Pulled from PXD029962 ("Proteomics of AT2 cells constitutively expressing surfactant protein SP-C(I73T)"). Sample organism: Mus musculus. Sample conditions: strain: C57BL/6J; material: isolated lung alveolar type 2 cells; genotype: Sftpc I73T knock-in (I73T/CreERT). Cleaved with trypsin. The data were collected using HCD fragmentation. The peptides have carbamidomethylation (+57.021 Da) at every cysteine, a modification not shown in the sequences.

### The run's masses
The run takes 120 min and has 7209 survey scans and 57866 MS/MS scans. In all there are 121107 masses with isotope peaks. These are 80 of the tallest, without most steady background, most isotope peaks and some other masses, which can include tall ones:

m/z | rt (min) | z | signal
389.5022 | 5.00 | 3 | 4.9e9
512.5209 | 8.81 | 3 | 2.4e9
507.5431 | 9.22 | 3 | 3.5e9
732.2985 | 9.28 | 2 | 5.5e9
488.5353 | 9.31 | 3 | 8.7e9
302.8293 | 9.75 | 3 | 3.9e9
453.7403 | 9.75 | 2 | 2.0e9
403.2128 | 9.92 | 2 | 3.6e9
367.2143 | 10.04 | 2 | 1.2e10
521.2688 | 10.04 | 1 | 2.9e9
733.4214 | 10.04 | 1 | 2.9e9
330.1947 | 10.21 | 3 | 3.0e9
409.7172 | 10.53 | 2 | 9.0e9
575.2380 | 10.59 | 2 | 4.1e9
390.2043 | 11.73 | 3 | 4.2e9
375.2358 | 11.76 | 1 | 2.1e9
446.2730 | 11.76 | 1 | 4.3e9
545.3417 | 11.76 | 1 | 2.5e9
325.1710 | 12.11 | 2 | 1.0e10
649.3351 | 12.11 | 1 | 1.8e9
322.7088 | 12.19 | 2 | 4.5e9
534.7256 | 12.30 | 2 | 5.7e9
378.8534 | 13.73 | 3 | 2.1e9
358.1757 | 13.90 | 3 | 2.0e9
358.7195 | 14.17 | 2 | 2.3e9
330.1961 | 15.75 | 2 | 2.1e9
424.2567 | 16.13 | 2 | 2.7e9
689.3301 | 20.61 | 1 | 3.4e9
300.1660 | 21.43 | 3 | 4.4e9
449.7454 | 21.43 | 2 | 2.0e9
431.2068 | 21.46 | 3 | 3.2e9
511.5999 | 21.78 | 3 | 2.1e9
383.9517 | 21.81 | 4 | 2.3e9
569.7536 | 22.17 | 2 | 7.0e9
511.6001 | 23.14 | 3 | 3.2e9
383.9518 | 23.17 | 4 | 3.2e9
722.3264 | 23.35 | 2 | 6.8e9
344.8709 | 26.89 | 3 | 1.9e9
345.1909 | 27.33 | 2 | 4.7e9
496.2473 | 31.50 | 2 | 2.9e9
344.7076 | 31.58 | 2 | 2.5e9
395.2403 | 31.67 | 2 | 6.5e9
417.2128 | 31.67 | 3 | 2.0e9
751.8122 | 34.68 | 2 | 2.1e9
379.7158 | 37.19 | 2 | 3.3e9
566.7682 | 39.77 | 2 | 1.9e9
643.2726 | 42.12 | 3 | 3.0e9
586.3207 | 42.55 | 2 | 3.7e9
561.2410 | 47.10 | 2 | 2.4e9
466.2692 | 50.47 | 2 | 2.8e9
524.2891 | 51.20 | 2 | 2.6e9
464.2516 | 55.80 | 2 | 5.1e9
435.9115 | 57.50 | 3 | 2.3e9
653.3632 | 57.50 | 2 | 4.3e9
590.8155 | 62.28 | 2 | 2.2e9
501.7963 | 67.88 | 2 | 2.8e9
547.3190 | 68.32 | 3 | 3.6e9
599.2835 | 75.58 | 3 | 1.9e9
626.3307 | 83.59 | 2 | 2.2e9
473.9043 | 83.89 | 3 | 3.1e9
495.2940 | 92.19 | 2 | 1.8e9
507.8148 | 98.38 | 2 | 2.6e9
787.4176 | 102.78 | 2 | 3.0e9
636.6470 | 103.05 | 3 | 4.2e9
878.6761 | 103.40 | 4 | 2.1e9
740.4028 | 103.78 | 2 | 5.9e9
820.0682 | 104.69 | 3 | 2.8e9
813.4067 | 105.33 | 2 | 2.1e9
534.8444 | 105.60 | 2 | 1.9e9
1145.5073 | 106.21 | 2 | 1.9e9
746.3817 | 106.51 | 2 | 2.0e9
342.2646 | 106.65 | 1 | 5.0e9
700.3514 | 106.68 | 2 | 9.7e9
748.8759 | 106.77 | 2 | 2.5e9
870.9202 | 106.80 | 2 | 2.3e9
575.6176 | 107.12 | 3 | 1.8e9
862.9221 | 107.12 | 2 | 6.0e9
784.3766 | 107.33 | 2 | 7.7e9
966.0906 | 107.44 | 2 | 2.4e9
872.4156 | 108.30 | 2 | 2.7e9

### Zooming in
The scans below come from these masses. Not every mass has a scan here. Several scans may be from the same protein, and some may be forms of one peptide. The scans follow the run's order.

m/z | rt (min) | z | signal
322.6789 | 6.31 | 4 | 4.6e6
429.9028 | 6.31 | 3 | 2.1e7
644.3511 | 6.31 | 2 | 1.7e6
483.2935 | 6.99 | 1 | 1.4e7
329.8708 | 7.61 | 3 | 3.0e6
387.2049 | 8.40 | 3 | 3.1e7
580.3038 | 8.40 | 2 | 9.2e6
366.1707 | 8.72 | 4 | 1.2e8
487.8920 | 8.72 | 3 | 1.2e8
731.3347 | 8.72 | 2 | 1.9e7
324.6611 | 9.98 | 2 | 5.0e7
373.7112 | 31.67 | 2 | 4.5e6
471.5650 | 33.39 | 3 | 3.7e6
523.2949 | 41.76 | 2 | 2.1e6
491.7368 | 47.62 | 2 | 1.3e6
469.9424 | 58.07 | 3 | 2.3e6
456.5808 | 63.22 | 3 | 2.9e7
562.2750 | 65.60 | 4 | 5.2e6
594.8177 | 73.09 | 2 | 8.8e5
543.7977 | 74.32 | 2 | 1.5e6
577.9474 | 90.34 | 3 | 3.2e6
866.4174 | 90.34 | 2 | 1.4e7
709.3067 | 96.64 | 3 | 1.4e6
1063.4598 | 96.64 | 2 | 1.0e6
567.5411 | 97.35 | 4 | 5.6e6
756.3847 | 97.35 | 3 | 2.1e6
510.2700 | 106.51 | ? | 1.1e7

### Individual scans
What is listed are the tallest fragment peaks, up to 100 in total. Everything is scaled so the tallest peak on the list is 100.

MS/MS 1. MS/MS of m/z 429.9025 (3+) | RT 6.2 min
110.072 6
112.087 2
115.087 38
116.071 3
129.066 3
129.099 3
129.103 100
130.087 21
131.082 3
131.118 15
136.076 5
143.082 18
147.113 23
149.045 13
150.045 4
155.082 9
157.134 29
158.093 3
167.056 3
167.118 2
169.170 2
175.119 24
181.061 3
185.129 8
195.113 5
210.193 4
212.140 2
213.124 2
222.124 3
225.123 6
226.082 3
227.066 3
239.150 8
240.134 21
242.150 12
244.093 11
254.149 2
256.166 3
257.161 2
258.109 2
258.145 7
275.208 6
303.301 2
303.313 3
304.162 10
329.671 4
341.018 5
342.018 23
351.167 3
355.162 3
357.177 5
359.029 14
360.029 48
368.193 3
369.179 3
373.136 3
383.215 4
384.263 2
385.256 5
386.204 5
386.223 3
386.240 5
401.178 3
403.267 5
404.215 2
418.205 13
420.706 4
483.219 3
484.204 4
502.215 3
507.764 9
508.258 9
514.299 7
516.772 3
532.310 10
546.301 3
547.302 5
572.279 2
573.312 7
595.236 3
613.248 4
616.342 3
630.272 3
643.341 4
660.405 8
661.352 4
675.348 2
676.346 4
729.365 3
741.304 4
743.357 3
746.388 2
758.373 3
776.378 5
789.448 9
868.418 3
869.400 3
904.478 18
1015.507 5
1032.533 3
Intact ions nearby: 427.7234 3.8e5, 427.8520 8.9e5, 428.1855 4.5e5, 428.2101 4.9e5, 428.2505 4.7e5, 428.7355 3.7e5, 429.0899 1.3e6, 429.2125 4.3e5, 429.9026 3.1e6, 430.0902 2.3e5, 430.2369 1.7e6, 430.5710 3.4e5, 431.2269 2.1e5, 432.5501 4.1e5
Peaks accounted for: 147.113 (y1 +K) | 275.208 (y2 +K) | 403.267 (y3 +Q) | 532.310 (y4 +E) | 660.405 (y5 +K) | 789.448 (y6 +E) | 904.478 (y7 +D) | 1032.533 (y8 +Q) | 516.772 (y8 2+) | 573.312 (y9 2+ +L) | 143.082 (b2 +AA) | 256.166 (b3 +L) | 129.103 (y1-H2O) | 130.087 (y1-NH3) | 385.256 (y3-H2O) | 386.240 (y3-NH3) | 514.299 (y4-H2O) | 258.145 (y4-NH3 2+) | 386.223 (y6-H2O 2+) | 1015.507 (y8-NH3) | 507.764 (y8-H2O 2+) | 508.258 (y8-NH3 2+) | 115.087 (a2) | 357.177 (int. LQD) | 368.193 (int. KEQ-H2O) | 373.136 (int. QDE) | 386.204 (int. KEQ) | 502.215 (int. DEKE)
Potential peptides:
- AALQDEKEQKK (near certain)

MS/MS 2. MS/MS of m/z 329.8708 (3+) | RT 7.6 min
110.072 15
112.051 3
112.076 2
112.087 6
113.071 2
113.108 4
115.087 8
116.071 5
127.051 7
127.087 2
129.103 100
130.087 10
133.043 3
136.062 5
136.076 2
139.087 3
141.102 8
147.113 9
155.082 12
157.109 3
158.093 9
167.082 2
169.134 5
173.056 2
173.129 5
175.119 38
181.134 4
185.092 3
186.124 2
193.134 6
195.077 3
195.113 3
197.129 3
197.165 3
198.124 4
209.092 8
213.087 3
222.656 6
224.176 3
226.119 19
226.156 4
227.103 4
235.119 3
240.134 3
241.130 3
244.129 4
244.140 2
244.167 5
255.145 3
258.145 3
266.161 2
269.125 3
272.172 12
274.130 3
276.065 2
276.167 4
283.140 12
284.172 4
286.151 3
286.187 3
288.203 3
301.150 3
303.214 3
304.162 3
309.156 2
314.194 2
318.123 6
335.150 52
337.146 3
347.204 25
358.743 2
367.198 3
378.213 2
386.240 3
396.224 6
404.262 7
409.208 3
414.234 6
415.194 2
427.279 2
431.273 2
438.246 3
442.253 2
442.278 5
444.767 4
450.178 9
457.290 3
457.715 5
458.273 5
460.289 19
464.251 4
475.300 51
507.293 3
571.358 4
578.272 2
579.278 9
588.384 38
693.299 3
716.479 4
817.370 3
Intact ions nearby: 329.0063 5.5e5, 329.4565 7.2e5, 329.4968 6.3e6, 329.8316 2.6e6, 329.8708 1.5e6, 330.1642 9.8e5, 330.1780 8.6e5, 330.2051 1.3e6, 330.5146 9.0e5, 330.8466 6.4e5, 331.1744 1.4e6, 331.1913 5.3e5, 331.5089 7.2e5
Peaks accounted for: 147.113 (y1 +K) | 303.214 (y2 +R) | 404.262 (y3 +T) | 475.300 (y4 +A) | 588.384 (y5 +I) | 716.479 (y6 +K) | 358.743 (y6 2+) | 444.767 (y8 2+ +GD) | 130.087 (y1-NH3) | 286.187 (y2-NH3) | 457.290 (y4-H2O) | 458.273 (y4-NH3) | 571.358 (y5-NH3) | 139.087 (b2-H2O) | 129.103 (a2) | 244.129 (a3) | 301.150 (int. GDK) | 414.234 (int. GDKI) | 442.278 (int. IATR) | 112.087 (immonium R-NH3)
Potential peptides:
- VGDKIATRK (near certain)

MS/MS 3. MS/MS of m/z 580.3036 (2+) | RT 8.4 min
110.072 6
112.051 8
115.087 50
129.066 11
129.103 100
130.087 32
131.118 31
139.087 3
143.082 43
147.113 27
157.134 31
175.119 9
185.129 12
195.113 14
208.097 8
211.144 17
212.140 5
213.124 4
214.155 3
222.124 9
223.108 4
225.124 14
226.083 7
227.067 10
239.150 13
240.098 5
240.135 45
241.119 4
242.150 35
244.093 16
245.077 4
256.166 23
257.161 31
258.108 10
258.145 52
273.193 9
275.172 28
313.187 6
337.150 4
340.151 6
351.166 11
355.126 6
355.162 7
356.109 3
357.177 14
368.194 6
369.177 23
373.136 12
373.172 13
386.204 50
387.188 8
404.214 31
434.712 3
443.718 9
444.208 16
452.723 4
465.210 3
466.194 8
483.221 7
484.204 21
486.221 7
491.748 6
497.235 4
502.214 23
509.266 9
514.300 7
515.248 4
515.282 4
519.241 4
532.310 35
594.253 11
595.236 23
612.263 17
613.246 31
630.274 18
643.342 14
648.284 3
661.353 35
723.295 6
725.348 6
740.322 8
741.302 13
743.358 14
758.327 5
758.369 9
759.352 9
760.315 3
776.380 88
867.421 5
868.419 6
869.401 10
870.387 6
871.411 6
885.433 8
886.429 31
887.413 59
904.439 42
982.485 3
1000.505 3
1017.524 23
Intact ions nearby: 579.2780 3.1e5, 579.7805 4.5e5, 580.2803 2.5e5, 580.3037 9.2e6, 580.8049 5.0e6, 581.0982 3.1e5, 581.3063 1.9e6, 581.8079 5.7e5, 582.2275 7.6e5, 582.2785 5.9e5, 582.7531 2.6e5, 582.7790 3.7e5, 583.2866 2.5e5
Against scan 1, this peptide measures about 128.09 Da lighter. Recurring here: scan 1's b2, b3 and y1. Shifted by that mass: that scan's y3 to 275.172 (y2 here), y4 to 404.214 (y3 here), y5 to 532.310 (y4 here), y6 to 661.353 (y5 here), y7 to 776.380 (y6 here).
Peaks accounted for: 147.113 (y1 +K) | 275.172 (y2 +Q) | 404.214 (y3 +E) | 532.310 (y4 +K) | 661.353 (y5 +E) | 776.380 (y6 +D) | 904.439 (y7 +Q) | 452.723 (y7 2+) | 1017.524 (y8 +L) | 509.266 (y8 2+) | 143.082 (b2 +AA) | 256.166 (b3 +L) | 885.433 (b8) | 129.103 (y1-H2O) | 130.087 (y1-NH3) | 257.161 (y2-H2O) | 258.145 (y2-NH3) | 386.204 (y3-H2O) | 387.188 (y3-NH3) | 514.300 (y4-H2O) | 515.282 (y4-NH3) | 643.342 (y5-H2O) | 758.369 (y6-H2O) | 759.352 (y6-NH3) | 886.429 (y7-H2O) | 887.413 (y7-NH3) | 443.718 (y7-H2O 2+) | 444.208 (y7-NH3 2+) | 1000.505 (y8-NH3) | 867.421 (b8-H2O) | 434.712 (b8-NH3 2+) | 115.087 (a2) | 157.134 (int. AL-CO) | 185.129 (int. AL) | 214.155 (int. LQ-CO) | 227.067 (int. DE-H2O) | 240.098 (int. EQ-H2O) | 242.150 (int. LQ) | 244.093 (int. QD) | 245.077 (int. DE) | 258.108 (int. EQ) | 313.187 (int. ALQ) | 355.126 (int. QDE-H2O) | 355.162 (int. DEK-H2O) | 357.177 (int. LQD) | 373.136 (int. QDE) | 373.172 (int. DEK) | 486.221 (int. LQDE) | 502.214 (int. DEKE) | 515.248 (int. EKEQ)
Potential peptides:
- AALQDEKEQK (near certain)

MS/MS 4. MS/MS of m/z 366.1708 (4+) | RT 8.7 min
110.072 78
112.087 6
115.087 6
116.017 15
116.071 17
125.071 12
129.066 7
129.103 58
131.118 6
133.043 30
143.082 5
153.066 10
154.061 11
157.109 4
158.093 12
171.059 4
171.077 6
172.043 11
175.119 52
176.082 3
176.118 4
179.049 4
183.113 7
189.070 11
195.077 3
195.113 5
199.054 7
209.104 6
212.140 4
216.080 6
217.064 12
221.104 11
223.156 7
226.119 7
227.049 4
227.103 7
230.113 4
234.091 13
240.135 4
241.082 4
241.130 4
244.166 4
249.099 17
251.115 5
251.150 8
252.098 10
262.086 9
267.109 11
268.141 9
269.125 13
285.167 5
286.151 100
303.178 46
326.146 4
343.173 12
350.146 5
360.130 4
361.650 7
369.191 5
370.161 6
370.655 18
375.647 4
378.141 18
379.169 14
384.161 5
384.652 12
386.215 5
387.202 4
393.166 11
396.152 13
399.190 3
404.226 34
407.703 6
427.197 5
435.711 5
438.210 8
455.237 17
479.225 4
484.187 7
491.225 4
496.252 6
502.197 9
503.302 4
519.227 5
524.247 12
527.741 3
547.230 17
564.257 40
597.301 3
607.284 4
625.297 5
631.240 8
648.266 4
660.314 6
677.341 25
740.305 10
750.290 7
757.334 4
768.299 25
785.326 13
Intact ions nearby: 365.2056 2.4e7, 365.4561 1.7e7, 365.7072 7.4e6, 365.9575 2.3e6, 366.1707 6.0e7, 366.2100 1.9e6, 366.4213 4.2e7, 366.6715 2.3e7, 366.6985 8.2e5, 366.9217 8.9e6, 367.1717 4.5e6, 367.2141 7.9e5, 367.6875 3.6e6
Peaks accounted for: 175.119 (y1 +R) | 303.178 (y2 +Q) | 404.226 (y3 +T) | 564.257 (y4 +C) | 677.341 (y5 +L) | 407.703 (y6 2+ +H) | 262.086 (b2 +CT) | 519.227 (b4 +KE) | 648.266 (b5 +E) | 785.326 (b6 +H) | 393.166 (b6 2+) | 157.109 (y1-H2O) | 158.093 (y1-NH3) | 285.167 (y2-H2O) | 286.151 (y2-NH3) | 386.215 (y3-H2O) | 387.202 (y3-NH3) | 547.230 (y4-NH3) | 660.314 (y5-NH3) | 399.190 (y6-NH3 2+) | 527.741 (y8-H2O 2+) | 502.197 (b4-NH3) | 631.240 (b5-NH3) | 768.299 (b6-NH3) | 384.161 (b6-H2O 2+) | 384.652 (b6-NH3 2+) | 133.043 (a1) | 234.091 (a2) | 757.334 (a6) | 223.156 (int. HL-CO) | 230.113 (int. TQ) | 249.099 (int. EH-H2O) | 251.150 (int. HL) | 267.109 (int. EH) | 378.141 (int. EEH-H2O) | 396.152 (int. EEH) | 524.247 (int. KEEH) | 110.072 (immonium H) | 112.087 (immonium R-NH3)
Potential peptides:
- CTKEEHLCTQR (near certain)

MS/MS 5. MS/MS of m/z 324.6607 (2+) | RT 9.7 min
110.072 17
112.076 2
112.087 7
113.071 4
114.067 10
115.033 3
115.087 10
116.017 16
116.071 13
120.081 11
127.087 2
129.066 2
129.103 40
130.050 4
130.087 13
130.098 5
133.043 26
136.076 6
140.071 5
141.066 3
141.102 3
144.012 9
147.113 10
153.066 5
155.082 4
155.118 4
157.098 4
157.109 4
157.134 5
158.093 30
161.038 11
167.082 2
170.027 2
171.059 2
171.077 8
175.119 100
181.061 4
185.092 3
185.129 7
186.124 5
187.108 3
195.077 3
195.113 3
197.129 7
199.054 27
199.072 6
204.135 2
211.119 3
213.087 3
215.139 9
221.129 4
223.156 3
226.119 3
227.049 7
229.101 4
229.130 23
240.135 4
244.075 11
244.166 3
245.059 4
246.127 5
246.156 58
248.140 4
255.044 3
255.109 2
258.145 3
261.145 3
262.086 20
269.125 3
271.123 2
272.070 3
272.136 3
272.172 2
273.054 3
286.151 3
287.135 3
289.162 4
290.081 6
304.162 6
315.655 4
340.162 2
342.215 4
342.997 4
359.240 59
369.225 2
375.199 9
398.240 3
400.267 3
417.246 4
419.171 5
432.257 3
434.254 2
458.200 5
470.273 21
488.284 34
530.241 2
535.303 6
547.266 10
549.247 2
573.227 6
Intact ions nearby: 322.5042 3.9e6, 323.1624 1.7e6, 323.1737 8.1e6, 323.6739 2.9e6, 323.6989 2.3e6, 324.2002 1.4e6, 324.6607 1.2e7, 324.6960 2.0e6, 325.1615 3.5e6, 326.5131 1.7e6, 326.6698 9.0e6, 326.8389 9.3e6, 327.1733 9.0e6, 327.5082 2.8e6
Peaks accounted for: -
Potential peptides: no confident match

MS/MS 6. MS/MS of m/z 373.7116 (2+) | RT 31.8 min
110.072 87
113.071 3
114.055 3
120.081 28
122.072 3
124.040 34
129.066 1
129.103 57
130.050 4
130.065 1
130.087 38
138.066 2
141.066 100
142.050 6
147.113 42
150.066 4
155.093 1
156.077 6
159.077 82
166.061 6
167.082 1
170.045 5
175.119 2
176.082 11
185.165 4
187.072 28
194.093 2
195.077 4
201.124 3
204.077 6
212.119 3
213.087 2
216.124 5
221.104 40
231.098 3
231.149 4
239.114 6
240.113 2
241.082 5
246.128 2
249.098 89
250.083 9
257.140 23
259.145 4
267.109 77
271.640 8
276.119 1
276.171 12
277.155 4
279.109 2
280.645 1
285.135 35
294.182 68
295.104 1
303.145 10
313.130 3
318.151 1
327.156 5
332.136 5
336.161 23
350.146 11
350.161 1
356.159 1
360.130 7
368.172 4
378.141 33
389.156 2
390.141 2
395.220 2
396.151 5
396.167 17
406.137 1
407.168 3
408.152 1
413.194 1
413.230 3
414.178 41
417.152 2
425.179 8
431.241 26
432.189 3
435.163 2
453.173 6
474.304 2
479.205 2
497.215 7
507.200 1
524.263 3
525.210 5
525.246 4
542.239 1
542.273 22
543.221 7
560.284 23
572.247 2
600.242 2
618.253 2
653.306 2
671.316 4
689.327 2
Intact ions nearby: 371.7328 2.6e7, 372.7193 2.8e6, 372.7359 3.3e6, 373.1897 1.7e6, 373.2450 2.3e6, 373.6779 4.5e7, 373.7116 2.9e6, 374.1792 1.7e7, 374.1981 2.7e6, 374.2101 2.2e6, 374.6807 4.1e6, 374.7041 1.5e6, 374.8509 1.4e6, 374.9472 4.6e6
Peaks accounted for: -
Potential peptides: unassigned

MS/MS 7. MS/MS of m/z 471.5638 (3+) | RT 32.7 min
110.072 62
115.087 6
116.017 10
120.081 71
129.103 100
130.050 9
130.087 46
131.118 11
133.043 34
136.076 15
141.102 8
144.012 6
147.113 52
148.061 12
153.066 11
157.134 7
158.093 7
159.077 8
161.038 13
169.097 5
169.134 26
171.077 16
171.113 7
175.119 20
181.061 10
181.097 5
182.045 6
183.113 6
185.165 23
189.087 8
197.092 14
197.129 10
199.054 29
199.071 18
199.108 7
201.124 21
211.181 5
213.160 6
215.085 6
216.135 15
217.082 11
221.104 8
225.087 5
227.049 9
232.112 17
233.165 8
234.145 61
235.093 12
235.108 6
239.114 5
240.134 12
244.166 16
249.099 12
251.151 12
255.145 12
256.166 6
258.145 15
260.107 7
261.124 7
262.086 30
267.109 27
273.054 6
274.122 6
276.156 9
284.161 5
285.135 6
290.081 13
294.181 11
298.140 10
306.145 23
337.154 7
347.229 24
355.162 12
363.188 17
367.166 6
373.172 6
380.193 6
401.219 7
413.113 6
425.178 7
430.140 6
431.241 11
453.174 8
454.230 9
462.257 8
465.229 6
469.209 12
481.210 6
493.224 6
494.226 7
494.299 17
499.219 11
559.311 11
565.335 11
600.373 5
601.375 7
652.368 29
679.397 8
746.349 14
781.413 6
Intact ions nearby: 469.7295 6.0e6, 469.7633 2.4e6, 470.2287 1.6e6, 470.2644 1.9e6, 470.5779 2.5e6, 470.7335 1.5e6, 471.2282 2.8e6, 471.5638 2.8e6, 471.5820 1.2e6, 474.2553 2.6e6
Peaks accounted for: -
Potential peptides: none found

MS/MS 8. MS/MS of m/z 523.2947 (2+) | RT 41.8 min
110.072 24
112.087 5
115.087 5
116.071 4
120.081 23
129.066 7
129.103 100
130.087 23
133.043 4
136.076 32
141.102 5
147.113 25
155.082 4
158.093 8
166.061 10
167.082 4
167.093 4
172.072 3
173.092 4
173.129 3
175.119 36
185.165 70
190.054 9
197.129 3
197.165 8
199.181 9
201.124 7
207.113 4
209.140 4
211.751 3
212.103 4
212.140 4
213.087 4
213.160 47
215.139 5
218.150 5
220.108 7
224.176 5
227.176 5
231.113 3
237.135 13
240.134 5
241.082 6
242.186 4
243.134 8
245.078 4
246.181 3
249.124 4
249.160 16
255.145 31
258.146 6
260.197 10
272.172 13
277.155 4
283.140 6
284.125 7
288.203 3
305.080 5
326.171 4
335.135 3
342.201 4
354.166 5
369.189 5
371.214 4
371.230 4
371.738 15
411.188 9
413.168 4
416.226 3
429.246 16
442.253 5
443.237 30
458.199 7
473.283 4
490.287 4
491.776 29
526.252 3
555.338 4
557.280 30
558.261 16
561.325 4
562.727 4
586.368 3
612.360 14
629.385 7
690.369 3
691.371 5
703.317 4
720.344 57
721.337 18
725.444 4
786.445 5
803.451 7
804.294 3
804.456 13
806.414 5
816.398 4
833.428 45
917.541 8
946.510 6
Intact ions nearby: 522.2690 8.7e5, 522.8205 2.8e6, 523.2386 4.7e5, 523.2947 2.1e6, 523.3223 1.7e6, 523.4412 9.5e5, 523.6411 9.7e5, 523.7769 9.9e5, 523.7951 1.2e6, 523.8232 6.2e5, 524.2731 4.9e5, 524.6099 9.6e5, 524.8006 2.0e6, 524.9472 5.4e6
Peaks accounted for: 175.119 (y1 +R) | 272.172 (y2 +P) | 443.237 (y4 +GN) | 557.280 (y5 +N) | 720.344 (y6 +Y) | 833.428 (y7 +I) | 946.510 (y8 +L) | 213.160 (b2 +VL) | 158.093 (y1-NH3) | 255.145 (y2-NH3) | 369.189 (y3-NH3) | 703.317 (y6-NH3) | 816.398 (y7-NH3) | 185.165 (a2) | 335.135 (int. YNG) | 112.087 (immonium R-NH3) | 136.076 (immonium Y)
Potential peptides:
- VLIYNGNPR (near certain)

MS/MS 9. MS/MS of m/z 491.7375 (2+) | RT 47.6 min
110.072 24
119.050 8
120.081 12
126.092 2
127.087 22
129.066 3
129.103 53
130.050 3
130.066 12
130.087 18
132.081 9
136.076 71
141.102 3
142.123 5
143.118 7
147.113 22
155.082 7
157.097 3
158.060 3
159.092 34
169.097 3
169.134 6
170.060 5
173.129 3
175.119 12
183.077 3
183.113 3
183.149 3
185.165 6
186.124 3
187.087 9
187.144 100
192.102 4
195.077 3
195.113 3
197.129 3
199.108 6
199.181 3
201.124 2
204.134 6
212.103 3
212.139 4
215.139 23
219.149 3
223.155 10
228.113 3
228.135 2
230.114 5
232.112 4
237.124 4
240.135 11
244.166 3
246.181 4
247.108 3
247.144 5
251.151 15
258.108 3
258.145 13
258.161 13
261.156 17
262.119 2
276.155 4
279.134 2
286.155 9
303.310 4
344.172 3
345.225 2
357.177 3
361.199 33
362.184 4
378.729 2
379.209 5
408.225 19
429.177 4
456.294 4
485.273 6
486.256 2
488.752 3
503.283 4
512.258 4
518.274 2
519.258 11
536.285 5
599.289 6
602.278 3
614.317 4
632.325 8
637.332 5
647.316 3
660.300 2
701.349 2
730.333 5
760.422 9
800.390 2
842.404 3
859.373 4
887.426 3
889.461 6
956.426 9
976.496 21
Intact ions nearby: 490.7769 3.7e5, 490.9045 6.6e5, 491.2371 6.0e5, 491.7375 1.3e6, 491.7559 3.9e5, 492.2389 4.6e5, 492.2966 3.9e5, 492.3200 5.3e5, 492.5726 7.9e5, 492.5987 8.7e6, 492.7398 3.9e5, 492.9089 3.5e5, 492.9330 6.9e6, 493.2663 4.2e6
Peaks accounted for: 147.113 (y1 +K) | 204.134 (y2 +G) | 261.156 (y3 +G) | 408.225 (y4 +F) | 536.285 (y5 +Q) | 637.332 (y6 +T) | 800.390 (y7 +Y) | 183.077 (b2 +[Gln->pyro-Glu]-QA) | 129.103 (y1-H2O) | 130.087 (y1-NH3) | 186.124 (y2-H2O) | 519.258 (y5-NH3) | 429.177 (b4-H2O) | 155.082 (a2) | 262.119 (int. FGG) | 120.081 (immonium F) | 136.076 (immonium Y)
Potential peptides:
- [Gln->pyro-Glu]-QAYTQFGGK (near certain)
Looks chimeric with: TLVWSEKEQVEK/3 at m/z 492.60, with 215.139 (b2) | 276.155 (y2) | 503.283 (y4) | 632.325 (y5) | 760.422 (y6) | 889.461 (y7) | 976.496 (y8)

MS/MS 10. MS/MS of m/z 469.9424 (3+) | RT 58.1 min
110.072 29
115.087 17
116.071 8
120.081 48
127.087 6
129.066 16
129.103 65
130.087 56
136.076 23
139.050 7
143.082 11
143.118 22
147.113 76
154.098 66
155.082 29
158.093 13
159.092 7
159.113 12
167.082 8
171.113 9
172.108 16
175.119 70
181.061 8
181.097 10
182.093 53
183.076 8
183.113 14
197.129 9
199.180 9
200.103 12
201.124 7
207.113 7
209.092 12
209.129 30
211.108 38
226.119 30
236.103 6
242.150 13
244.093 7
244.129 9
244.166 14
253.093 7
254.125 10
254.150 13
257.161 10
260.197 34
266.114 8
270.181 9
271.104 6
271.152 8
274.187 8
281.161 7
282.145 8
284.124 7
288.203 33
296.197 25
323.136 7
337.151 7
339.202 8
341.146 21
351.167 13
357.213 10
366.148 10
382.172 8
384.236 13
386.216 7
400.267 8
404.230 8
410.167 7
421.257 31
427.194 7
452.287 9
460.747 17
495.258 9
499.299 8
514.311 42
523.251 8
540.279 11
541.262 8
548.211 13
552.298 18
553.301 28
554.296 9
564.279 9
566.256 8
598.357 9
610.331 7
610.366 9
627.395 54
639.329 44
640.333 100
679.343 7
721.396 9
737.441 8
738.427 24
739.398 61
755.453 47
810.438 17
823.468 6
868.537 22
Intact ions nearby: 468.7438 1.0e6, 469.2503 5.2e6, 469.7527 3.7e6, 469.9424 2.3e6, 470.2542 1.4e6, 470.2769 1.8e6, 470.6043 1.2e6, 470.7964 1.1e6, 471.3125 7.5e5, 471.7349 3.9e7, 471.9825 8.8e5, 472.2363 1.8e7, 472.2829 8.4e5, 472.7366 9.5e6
Peaks accounted for: 147.113 (y1 +K) | 244.166 (y2 +P) | 400.267 (y3 +R) | 514.311 (y4 +N) | 627.395 (y5 +L) | 755.453 (y6 +Q) | 868.537 (y7 +I) | 271.104 (b3 +NSS[Dehydrated]) | 427.194 (b5 +VG) | 540.279 (b6 +L) | 129.103 (y1-H2O) | 130.087 (y1-NH3) | 610.366 (y5-NH3) | 738.427 (y6-NH3) | 253.093 (b3-H2O) | 410.167 (b5-NH3) | 523.251 (b6-NH3) | 226.119 (int. S[Dehydrated]VG) | 270.181 (int. VGL) | 339.202 (int. S[Dehydrated]VGL) | 384.236 (int. LNR)
Potential peptides:
- NSS[Dehydrated]VGLIQLNRPK (toss-up)
- NS[Dehydrated]SVGLIQLNRPK (toss-up)
The peaks do not settle the modification site.

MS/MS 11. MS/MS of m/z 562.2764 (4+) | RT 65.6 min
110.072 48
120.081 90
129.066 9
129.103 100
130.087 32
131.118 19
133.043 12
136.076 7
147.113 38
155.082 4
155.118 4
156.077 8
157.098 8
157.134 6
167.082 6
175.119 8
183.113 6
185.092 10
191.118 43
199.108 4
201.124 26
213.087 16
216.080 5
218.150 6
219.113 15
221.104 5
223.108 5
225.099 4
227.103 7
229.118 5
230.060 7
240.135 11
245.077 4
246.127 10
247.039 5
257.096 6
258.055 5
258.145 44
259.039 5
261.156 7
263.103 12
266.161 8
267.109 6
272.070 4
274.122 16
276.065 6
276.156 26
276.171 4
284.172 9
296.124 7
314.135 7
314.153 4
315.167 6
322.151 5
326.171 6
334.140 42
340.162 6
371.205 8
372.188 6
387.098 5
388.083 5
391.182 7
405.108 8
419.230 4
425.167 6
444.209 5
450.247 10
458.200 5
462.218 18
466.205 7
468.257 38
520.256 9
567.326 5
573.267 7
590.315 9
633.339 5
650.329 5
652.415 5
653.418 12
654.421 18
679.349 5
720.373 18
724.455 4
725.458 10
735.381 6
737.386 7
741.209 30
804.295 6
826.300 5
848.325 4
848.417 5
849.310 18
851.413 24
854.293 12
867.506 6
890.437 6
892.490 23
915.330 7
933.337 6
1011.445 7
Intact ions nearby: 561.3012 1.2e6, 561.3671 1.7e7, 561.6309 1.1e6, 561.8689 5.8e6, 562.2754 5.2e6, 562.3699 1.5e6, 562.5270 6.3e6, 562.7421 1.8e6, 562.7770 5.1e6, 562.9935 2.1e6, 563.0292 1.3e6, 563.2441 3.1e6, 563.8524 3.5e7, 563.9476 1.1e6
Peaks accounted for: 147.113 (y1 +K) | 284.172 (y2 +H) | 371.205 (y3 +S) | 468.257 (y4 +P) | 567.326 (y5 +V) | 892.490 (y8 +PEV) | 679.349 (y12 2+) | 219.113 (b2 +AF) | 334.140 (b3 +D) | 129.103 (y1-H2O) | 130.087 (y1-NH3) | 266.161 (y2-H2O) | 450.247 (y4-H2O) | 191.118 (a2) | 296.124 (int. PDT-H2O) | 314.135 (int. PDT) | 322.151 (int. PSH) | 326.171 (int. DLP) | 466.205 (int. AQEH) | 110.072 (immonium H) | 120.081 (immonium F)
Potential peptides:
- AFDLPDTEAQEHPEVVPSHK (very likely)

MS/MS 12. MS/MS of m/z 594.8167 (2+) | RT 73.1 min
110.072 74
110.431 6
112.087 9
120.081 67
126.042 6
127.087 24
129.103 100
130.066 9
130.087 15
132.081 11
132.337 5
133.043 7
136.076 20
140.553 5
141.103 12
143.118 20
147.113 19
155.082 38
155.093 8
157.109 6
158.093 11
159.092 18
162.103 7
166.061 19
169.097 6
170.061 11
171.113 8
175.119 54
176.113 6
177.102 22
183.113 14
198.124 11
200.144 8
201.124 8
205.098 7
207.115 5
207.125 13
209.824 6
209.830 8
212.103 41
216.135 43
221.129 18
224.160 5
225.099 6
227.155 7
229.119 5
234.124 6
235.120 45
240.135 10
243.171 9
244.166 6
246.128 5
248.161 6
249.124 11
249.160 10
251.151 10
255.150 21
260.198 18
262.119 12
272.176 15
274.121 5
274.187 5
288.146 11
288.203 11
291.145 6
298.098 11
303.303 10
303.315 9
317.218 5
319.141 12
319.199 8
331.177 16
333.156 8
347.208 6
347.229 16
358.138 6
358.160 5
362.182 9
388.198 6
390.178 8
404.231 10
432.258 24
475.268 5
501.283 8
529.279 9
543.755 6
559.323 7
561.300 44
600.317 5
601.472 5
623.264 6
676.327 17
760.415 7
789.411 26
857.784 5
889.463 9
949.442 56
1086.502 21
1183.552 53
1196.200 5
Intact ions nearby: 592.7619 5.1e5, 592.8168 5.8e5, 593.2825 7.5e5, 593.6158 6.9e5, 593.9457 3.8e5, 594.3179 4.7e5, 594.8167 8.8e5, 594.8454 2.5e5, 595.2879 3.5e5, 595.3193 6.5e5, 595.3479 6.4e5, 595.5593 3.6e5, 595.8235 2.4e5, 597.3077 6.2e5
Peaks accounted for: -
Potential peptides: unidentified

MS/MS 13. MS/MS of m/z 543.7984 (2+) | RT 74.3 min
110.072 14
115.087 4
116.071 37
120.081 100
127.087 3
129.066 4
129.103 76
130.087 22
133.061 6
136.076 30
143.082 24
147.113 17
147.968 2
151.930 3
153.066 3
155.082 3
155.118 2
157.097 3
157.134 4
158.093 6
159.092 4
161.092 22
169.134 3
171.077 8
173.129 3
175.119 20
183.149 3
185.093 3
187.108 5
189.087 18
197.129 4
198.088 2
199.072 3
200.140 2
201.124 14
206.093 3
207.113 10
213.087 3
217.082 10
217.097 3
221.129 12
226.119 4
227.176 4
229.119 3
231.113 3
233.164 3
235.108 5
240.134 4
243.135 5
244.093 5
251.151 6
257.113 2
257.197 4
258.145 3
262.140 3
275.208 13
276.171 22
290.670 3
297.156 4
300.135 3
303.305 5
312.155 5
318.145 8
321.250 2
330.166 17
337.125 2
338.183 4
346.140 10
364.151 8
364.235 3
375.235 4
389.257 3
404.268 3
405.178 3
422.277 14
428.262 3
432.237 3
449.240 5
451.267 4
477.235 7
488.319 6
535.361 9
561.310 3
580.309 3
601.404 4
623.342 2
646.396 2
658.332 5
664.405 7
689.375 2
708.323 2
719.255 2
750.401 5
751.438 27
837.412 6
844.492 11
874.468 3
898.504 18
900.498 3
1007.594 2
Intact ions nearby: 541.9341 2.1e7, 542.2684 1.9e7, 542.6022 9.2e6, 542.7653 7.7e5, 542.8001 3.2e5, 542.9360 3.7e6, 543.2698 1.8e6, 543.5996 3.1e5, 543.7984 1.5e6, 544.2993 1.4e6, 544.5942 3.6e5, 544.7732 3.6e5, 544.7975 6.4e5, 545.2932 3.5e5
Peaks accounted for: 147.113 (y1 +K) | 275.208 (y2 +K) | 422.277 (y3 +F) | 535.361 (y4 +L) | 664.405 (y5 +E) | 751.438 (y6 +S) | 898.504 (y7 +F) | 189.087 (b2 +ST) | 129.103 (y1-H2O) | 130.087 (y1-NH3) | 257.197 (y2-H2O) | 404.268 (y3-H2O) | 646.396 (y5-H2O) | 171.077 (b2-H2O) | 318.145 (b3-H2O) | 405.178 (b4-H2O) | 161.092 (a2) | 312.155 (int. SEL-H2O) | 330.166 (int. SEL) | 346.140 (int. FSE-H2O) | 364.151 (int. FSE) | 389.257 (int. LFK) | 477.235 (int. FSEL) | 120.081 (immonium F)
Potential peptides:
- STFSELFKK (near certain)

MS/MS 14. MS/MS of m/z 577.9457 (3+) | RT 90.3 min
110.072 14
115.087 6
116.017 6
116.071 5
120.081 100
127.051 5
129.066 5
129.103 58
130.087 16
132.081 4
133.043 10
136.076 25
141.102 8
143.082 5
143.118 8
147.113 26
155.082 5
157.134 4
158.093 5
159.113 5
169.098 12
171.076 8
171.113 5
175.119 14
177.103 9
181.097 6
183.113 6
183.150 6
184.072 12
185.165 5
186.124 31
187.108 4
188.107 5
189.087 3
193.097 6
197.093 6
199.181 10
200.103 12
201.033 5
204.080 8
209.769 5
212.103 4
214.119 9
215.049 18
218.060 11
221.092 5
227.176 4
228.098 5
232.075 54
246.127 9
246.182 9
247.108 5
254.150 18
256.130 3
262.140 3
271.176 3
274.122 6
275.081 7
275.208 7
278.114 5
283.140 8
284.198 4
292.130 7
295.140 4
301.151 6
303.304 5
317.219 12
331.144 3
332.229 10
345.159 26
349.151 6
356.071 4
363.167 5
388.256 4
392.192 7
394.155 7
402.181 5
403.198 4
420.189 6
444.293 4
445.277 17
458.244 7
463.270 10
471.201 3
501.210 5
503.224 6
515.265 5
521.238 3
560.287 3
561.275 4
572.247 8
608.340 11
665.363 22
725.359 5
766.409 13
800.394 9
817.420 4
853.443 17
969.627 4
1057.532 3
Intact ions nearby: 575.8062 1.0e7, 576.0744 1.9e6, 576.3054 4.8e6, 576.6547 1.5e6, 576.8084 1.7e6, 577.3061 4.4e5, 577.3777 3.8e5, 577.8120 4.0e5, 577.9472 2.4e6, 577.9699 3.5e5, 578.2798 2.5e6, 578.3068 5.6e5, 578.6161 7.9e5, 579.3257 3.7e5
Peaks accounted for: 147.113 (y1 +K) | 246.182 (y2 +V) | 317.219 (y3 +A) | 159.113 (y3 2+) | 388.256 (y4 +A) | 445.277 (y5 +G) | 608.340 (y6 +Y) | 665.363 (y7 +G) | 766.409 (y8 +T) | 853.443 (y9 +S) | 1057.532 (y11 +GF) | 232.075 (b2 +AC) | 345.159 (b3 +L) | 458.244 (b4 +I) | 515.265 (b5 +G) | 129.103 (y1-H2O) | 130.087 (y1-NH3) | 204.080 (a2) | 200.103 (int. GAA) | 275.081 (int. GCG) | 278.114 (int. GYG) | 284.198 (int. LIG) | 292.130 (int. GFS) | 331.144 (int. IGC) | 349.151 (int. GYGA) | 363.167 (int. YGAA) | 120.081 (immonium F) | 133.043 (immonium C(cam)) | 136.076 (immonium Y)
Potential peptides:
- ACLIGCGFSTGYGAAVK (near certain)

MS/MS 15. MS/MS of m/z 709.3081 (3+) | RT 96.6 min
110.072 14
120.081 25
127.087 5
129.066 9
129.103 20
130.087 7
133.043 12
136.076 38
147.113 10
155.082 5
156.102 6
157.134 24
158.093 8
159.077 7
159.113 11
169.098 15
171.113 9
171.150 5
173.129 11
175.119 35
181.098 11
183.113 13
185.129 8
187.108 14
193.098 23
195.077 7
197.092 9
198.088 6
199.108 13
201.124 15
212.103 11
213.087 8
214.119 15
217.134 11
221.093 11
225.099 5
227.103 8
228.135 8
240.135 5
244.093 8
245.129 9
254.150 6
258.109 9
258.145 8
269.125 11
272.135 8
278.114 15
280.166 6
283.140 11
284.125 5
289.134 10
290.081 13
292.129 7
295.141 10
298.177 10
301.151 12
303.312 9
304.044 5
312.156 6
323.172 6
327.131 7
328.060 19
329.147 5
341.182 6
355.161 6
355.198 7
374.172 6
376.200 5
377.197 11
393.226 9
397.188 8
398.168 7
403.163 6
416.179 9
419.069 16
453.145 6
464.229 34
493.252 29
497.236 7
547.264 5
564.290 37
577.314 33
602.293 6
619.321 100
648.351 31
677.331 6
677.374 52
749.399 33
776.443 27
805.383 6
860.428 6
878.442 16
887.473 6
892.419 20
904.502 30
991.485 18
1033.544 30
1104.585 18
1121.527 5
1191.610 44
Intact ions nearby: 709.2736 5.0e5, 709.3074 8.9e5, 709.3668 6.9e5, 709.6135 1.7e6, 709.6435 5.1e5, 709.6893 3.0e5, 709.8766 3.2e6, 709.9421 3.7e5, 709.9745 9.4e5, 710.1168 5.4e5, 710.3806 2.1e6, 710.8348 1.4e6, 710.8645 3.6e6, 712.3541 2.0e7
Peaks accounted for: 175.119 (y1 +R) | 377.197 (y3 +AM) | 464.229 (y4 +S) | 577.314 (y5 +L) | 648.351 (y6 +A) | 749.399 (y7 +T) | 878.442 (y8 +E) | 1121.527 (y10 +DQ) | 221.093 (b2 +GY) | 278.114 (b3 +G) | 158.093 (y1-NH3) | 289.134 (y2-NH3) | 860.428 (y8-H2O) | 193.098 (a2) | 453.145 (int. CEY) | 120.081 (immonium F) | 133.043 (immonium C(cam)) | 136.076 (immonium Y)
Potential peptides:
- GYGFCEYQDQETALSAMR (near certain)

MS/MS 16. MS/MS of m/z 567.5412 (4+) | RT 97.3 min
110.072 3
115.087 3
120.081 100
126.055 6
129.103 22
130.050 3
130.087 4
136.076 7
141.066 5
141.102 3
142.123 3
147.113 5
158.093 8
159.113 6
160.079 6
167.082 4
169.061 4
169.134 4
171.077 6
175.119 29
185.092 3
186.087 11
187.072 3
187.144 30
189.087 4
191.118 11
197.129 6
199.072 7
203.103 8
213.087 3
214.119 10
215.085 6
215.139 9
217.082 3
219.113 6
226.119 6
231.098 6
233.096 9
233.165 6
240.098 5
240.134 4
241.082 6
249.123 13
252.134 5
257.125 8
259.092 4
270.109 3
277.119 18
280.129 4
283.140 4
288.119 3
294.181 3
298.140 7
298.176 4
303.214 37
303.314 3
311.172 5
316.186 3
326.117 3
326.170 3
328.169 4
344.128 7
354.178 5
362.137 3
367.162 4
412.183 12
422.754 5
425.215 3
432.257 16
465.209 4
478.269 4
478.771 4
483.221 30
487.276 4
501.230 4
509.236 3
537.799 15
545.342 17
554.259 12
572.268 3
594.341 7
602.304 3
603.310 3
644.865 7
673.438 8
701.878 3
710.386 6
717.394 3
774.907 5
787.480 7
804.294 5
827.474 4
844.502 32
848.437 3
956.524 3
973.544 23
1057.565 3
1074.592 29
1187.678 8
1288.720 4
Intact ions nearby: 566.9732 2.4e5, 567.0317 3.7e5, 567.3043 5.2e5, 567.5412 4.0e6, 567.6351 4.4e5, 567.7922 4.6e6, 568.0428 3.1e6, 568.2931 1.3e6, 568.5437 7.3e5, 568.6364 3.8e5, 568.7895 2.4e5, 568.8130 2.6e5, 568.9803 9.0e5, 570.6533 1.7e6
Peaks accounted for: 175.119 (y1 +R) | 303.214 (y2 +K) | 432.257 (y3 +E) | 545.342 (y4 +L) | 673.438 (y5 +K) | 787.480 (y6 +N) | 844.502 (y7 +G) | 422.754 (y7 2+) | 973.544 (y8 +E) | 487.276 (y8 2+) | 1074.592 (y9 +T) | 537.799 (y9 2+) | 1187.678 (y10 +L) | 594.341 (y10 2+) | 1288.720 (y11 +T) | 644.865 (y11 2+) | 710.386 (y12 2+ +M) | 774.907 (y13 2+ +E) | 848.437 (y14 2+ +F) | 217.082 (b2 +ES) | 501.230 (b5 +VNA) | 572.268 (b6 +A) | 158.093 (y1-NH3) | 827.474 (y7-NH3) | 956.524 (y8-NH3) | 478.269 (y8-H2O 2+) | 1057.565 (y9-NH3) | 701.878 (y12-NH3 2+) | 199.072 (b2-H2O) | 298.140 (b3-H2O) | 412.183 (b4-H2O) | 483.221 (b5-H2O) | 554.259 (b6-H2O) | 189.087 (a2) | 169.061 (int. EG-H2O) | 186.087 (int. NA) | 187.072 (int. EG) | 187.144 (int. TL-CO) | 191.118 (int. AF-CO) | 197.129 (int. TL-H2O) | 203.103 (int. TE-CO) | 213.087 (int. TE-H2O) | 214.119 (int. VN) | 215.085 (int. MT-H2O) | 215.139 (int. TL) | 219.113 (int. AF) | 231.098 (int. TE) | 233.096 (int. MT) | 249.123 (int. FE-CO) | 257.125 (int. NAA) | 270.109 (int. TEG-H2O) | 277.119 (int. FE) | 288.119 (int. TEG) | 298.176 (int. TLT-H2O) | 316.186 (int. TLT) | 344.128 (int. EMT-H2O) | 362.137 (int. EMT) | 120.081 (immonium F) | 478.771 (y8-H2O 2+ 13C)
Potential peptides:
- ESVNAAFEMTLTEGNKLEKR (near certain)

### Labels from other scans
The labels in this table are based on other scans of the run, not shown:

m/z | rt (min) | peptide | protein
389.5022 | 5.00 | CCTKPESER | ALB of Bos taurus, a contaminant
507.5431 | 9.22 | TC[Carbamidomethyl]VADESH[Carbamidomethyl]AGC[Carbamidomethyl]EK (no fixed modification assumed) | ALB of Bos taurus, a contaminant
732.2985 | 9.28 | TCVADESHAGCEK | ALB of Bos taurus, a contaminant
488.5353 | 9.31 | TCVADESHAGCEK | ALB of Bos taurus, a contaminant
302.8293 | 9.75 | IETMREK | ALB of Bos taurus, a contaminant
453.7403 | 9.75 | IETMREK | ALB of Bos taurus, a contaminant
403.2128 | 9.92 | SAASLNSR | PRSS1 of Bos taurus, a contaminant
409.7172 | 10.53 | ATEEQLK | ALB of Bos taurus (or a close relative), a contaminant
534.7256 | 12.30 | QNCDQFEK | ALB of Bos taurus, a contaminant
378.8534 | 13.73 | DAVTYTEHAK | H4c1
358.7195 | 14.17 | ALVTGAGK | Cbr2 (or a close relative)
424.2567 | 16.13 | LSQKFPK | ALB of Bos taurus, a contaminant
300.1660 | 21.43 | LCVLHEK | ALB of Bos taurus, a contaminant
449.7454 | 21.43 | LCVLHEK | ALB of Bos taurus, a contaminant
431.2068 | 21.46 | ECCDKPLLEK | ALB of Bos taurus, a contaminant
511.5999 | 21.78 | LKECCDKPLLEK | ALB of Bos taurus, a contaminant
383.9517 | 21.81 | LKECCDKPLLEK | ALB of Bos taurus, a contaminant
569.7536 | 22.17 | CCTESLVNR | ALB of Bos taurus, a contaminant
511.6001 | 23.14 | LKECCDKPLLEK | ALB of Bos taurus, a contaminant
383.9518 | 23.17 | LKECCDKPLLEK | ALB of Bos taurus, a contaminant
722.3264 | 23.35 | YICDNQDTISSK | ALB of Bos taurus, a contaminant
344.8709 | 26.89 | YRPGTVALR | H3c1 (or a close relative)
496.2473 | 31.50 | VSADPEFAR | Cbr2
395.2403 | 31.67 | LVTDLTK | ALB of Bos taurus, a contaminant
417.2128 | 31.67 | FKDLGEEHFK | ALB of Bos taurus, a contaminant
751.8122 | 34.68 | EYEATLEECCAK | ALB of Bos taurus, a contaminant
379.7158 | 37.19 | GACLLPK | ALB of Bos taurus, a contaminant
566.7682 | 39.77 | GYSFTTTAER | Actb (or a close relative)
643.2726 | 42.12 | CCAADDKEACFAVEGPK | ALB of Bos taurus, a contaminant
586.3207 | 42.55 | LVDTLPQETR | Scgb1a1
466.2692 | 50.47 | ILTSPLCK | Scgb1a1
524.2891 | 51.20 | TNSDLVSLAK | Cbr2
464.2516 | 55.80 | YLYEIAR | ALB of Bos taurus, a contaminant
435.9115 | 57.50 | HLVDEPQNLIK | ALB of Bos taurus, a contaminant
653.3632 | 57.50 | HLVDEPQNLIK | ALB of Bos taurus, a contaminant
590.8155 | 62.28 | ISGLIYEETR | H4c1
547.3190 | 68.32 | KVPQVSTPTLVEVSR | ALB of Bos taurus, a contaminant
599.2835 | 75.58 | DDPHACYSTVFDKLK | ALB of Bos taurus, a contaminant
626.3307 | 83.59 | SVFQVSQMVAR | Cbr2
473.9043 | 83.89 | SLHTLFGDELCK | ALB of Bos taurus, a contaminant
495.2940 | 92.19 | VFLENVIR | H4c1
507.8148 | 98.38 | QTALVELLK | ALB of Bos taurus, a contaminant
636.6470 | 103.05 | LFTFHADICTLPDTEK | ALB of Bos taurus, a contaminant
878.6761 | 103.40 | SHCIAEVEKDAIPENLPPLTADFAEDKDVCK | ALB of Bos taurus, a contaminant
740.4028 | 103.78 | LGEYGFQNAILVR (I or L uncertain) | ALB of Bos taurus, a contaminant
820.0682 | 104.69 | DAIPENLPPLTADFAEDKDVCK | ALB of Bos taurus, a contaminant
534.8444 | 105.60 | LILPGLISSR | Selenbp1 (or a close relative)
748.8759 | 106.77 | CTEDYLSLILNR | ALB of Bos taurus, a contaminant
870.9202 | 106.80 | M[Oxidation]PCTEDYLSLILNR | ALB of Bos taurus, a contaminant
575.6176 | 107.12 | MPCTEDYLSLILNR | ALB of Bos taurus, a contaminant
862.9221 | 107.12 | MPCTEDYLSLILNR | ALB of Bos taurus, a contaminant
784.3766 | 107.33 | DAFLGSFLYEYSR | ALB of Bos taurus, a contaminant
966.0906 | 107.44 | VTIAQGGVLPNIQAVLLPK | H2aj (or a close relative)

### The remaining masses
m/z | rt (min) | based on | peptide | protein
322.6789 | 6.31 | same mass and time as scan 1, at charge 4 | AALQDEKEQKK | Cyp4b1
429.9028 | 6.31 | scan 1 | AALQDEKEQKK | Cyp4b1
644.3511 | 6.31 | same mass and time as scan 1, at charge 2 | AALQDEKEQKK | Cyp4b1
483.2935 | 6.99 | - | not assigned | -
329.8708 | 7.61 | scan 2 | VGDKIATRK | Tkt
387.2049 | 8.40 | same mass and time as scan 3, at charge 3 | AALQDEKEQK | Cyp4b1
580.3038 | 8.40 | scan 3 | AALQDEKEQK | Cyp4b1
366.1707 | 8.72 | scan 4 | CTKEEHLCTQR | Tpm3 (or a close relative)
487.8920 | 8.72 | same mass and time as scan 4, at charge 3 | CTKEEHLCTQR | Tpm3 (or a close relative)
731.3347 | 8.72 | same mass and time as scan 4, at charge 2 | CTKEEHLCTQR | Tpm3 (or a close relative)
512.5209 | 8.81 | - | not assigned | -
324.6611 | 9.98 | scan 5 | not assigned | -
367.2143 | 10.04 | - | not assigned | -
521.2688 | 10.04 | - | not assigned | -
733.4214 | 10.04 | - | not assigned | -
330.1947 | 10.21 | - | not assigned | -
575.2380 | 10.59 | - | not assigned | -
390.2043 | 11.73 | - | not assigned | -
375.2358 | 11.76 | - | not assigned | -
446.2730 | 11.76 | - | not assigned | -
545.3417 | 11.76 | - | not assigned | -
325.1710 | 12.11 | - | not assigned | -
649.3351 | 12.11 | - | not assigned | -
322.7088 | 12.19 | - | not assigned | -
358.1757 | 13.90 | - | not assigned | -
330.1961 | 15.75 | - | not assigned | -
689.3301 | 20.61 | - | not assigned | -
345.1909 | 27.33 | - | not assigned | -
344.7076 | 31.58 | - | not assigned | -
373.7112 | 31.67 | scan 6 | not assigned | -
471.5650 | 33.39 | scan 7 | not assigned | -
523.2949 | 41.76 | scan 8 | VLIYNGNPR | Itga8
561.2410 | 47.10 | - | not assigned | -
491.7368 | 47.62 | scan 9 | [Gln->pyro-Glu]-QAYTQFGGK | Psma4
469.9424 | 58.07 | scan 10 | NSS[Dehydrated]VGLIQLNRPK (site uncertain) | Echs1
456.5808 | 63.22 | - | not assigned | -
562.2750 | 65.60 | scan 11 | AFDLPDTEAQEHPEVVPSHK | Clcc1
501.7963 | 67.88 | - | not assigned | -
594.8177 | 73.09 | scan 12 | not assigned | -
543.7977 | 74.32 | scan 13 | STFSELFKK | Tkt
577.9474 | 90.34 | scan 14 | ACLIGCGFSTGYGAAVK | Adh7
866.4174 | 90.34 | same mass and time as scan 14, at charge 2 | ACLIGCGFSTGYGAAVK | Adh7
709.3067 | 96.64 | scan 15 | GYGFCEYQDQETALSAMR | Cstf2 (or a close relative)
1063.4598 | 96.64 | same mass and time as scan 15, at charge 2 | GYGFCEYQDQETALSAMR | Cstf2 (or a close relative)
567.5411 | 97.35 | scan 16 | ESVNAAFEMTLTEGNKLEKR | Echs1
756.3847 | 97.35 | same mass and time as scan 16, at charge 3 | ESVNAAFEMTLTEGNKLEKR | Echs1
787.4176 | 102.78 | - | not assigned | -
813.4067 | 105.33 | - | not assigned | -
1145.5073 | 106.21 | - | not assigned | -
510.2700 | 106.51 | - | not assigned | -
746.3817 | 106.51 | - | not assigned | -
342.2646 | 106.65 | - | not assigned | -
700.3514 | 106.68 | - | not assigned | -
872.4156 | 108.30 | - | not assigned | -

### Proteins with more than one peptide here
- Scans 1 and 3: 2 peptides of Cytochrome P450 4B1 (Cyp4b1, Q64462). These scans cover residues 266-276 of its 511 residues.
- Scans 2 and 13: 2 peptides of Transketolase (Tkt, P40142). These scans cover residues 311-319 and 345-353 of its 623 residues.
- Scans 10 and 16: 2 peptides of Enoyl-CoA hydratase, mitochondrial (Echs1, Q8BH95). These scans cover residues 44-56 and 242-261 of its 290 residues.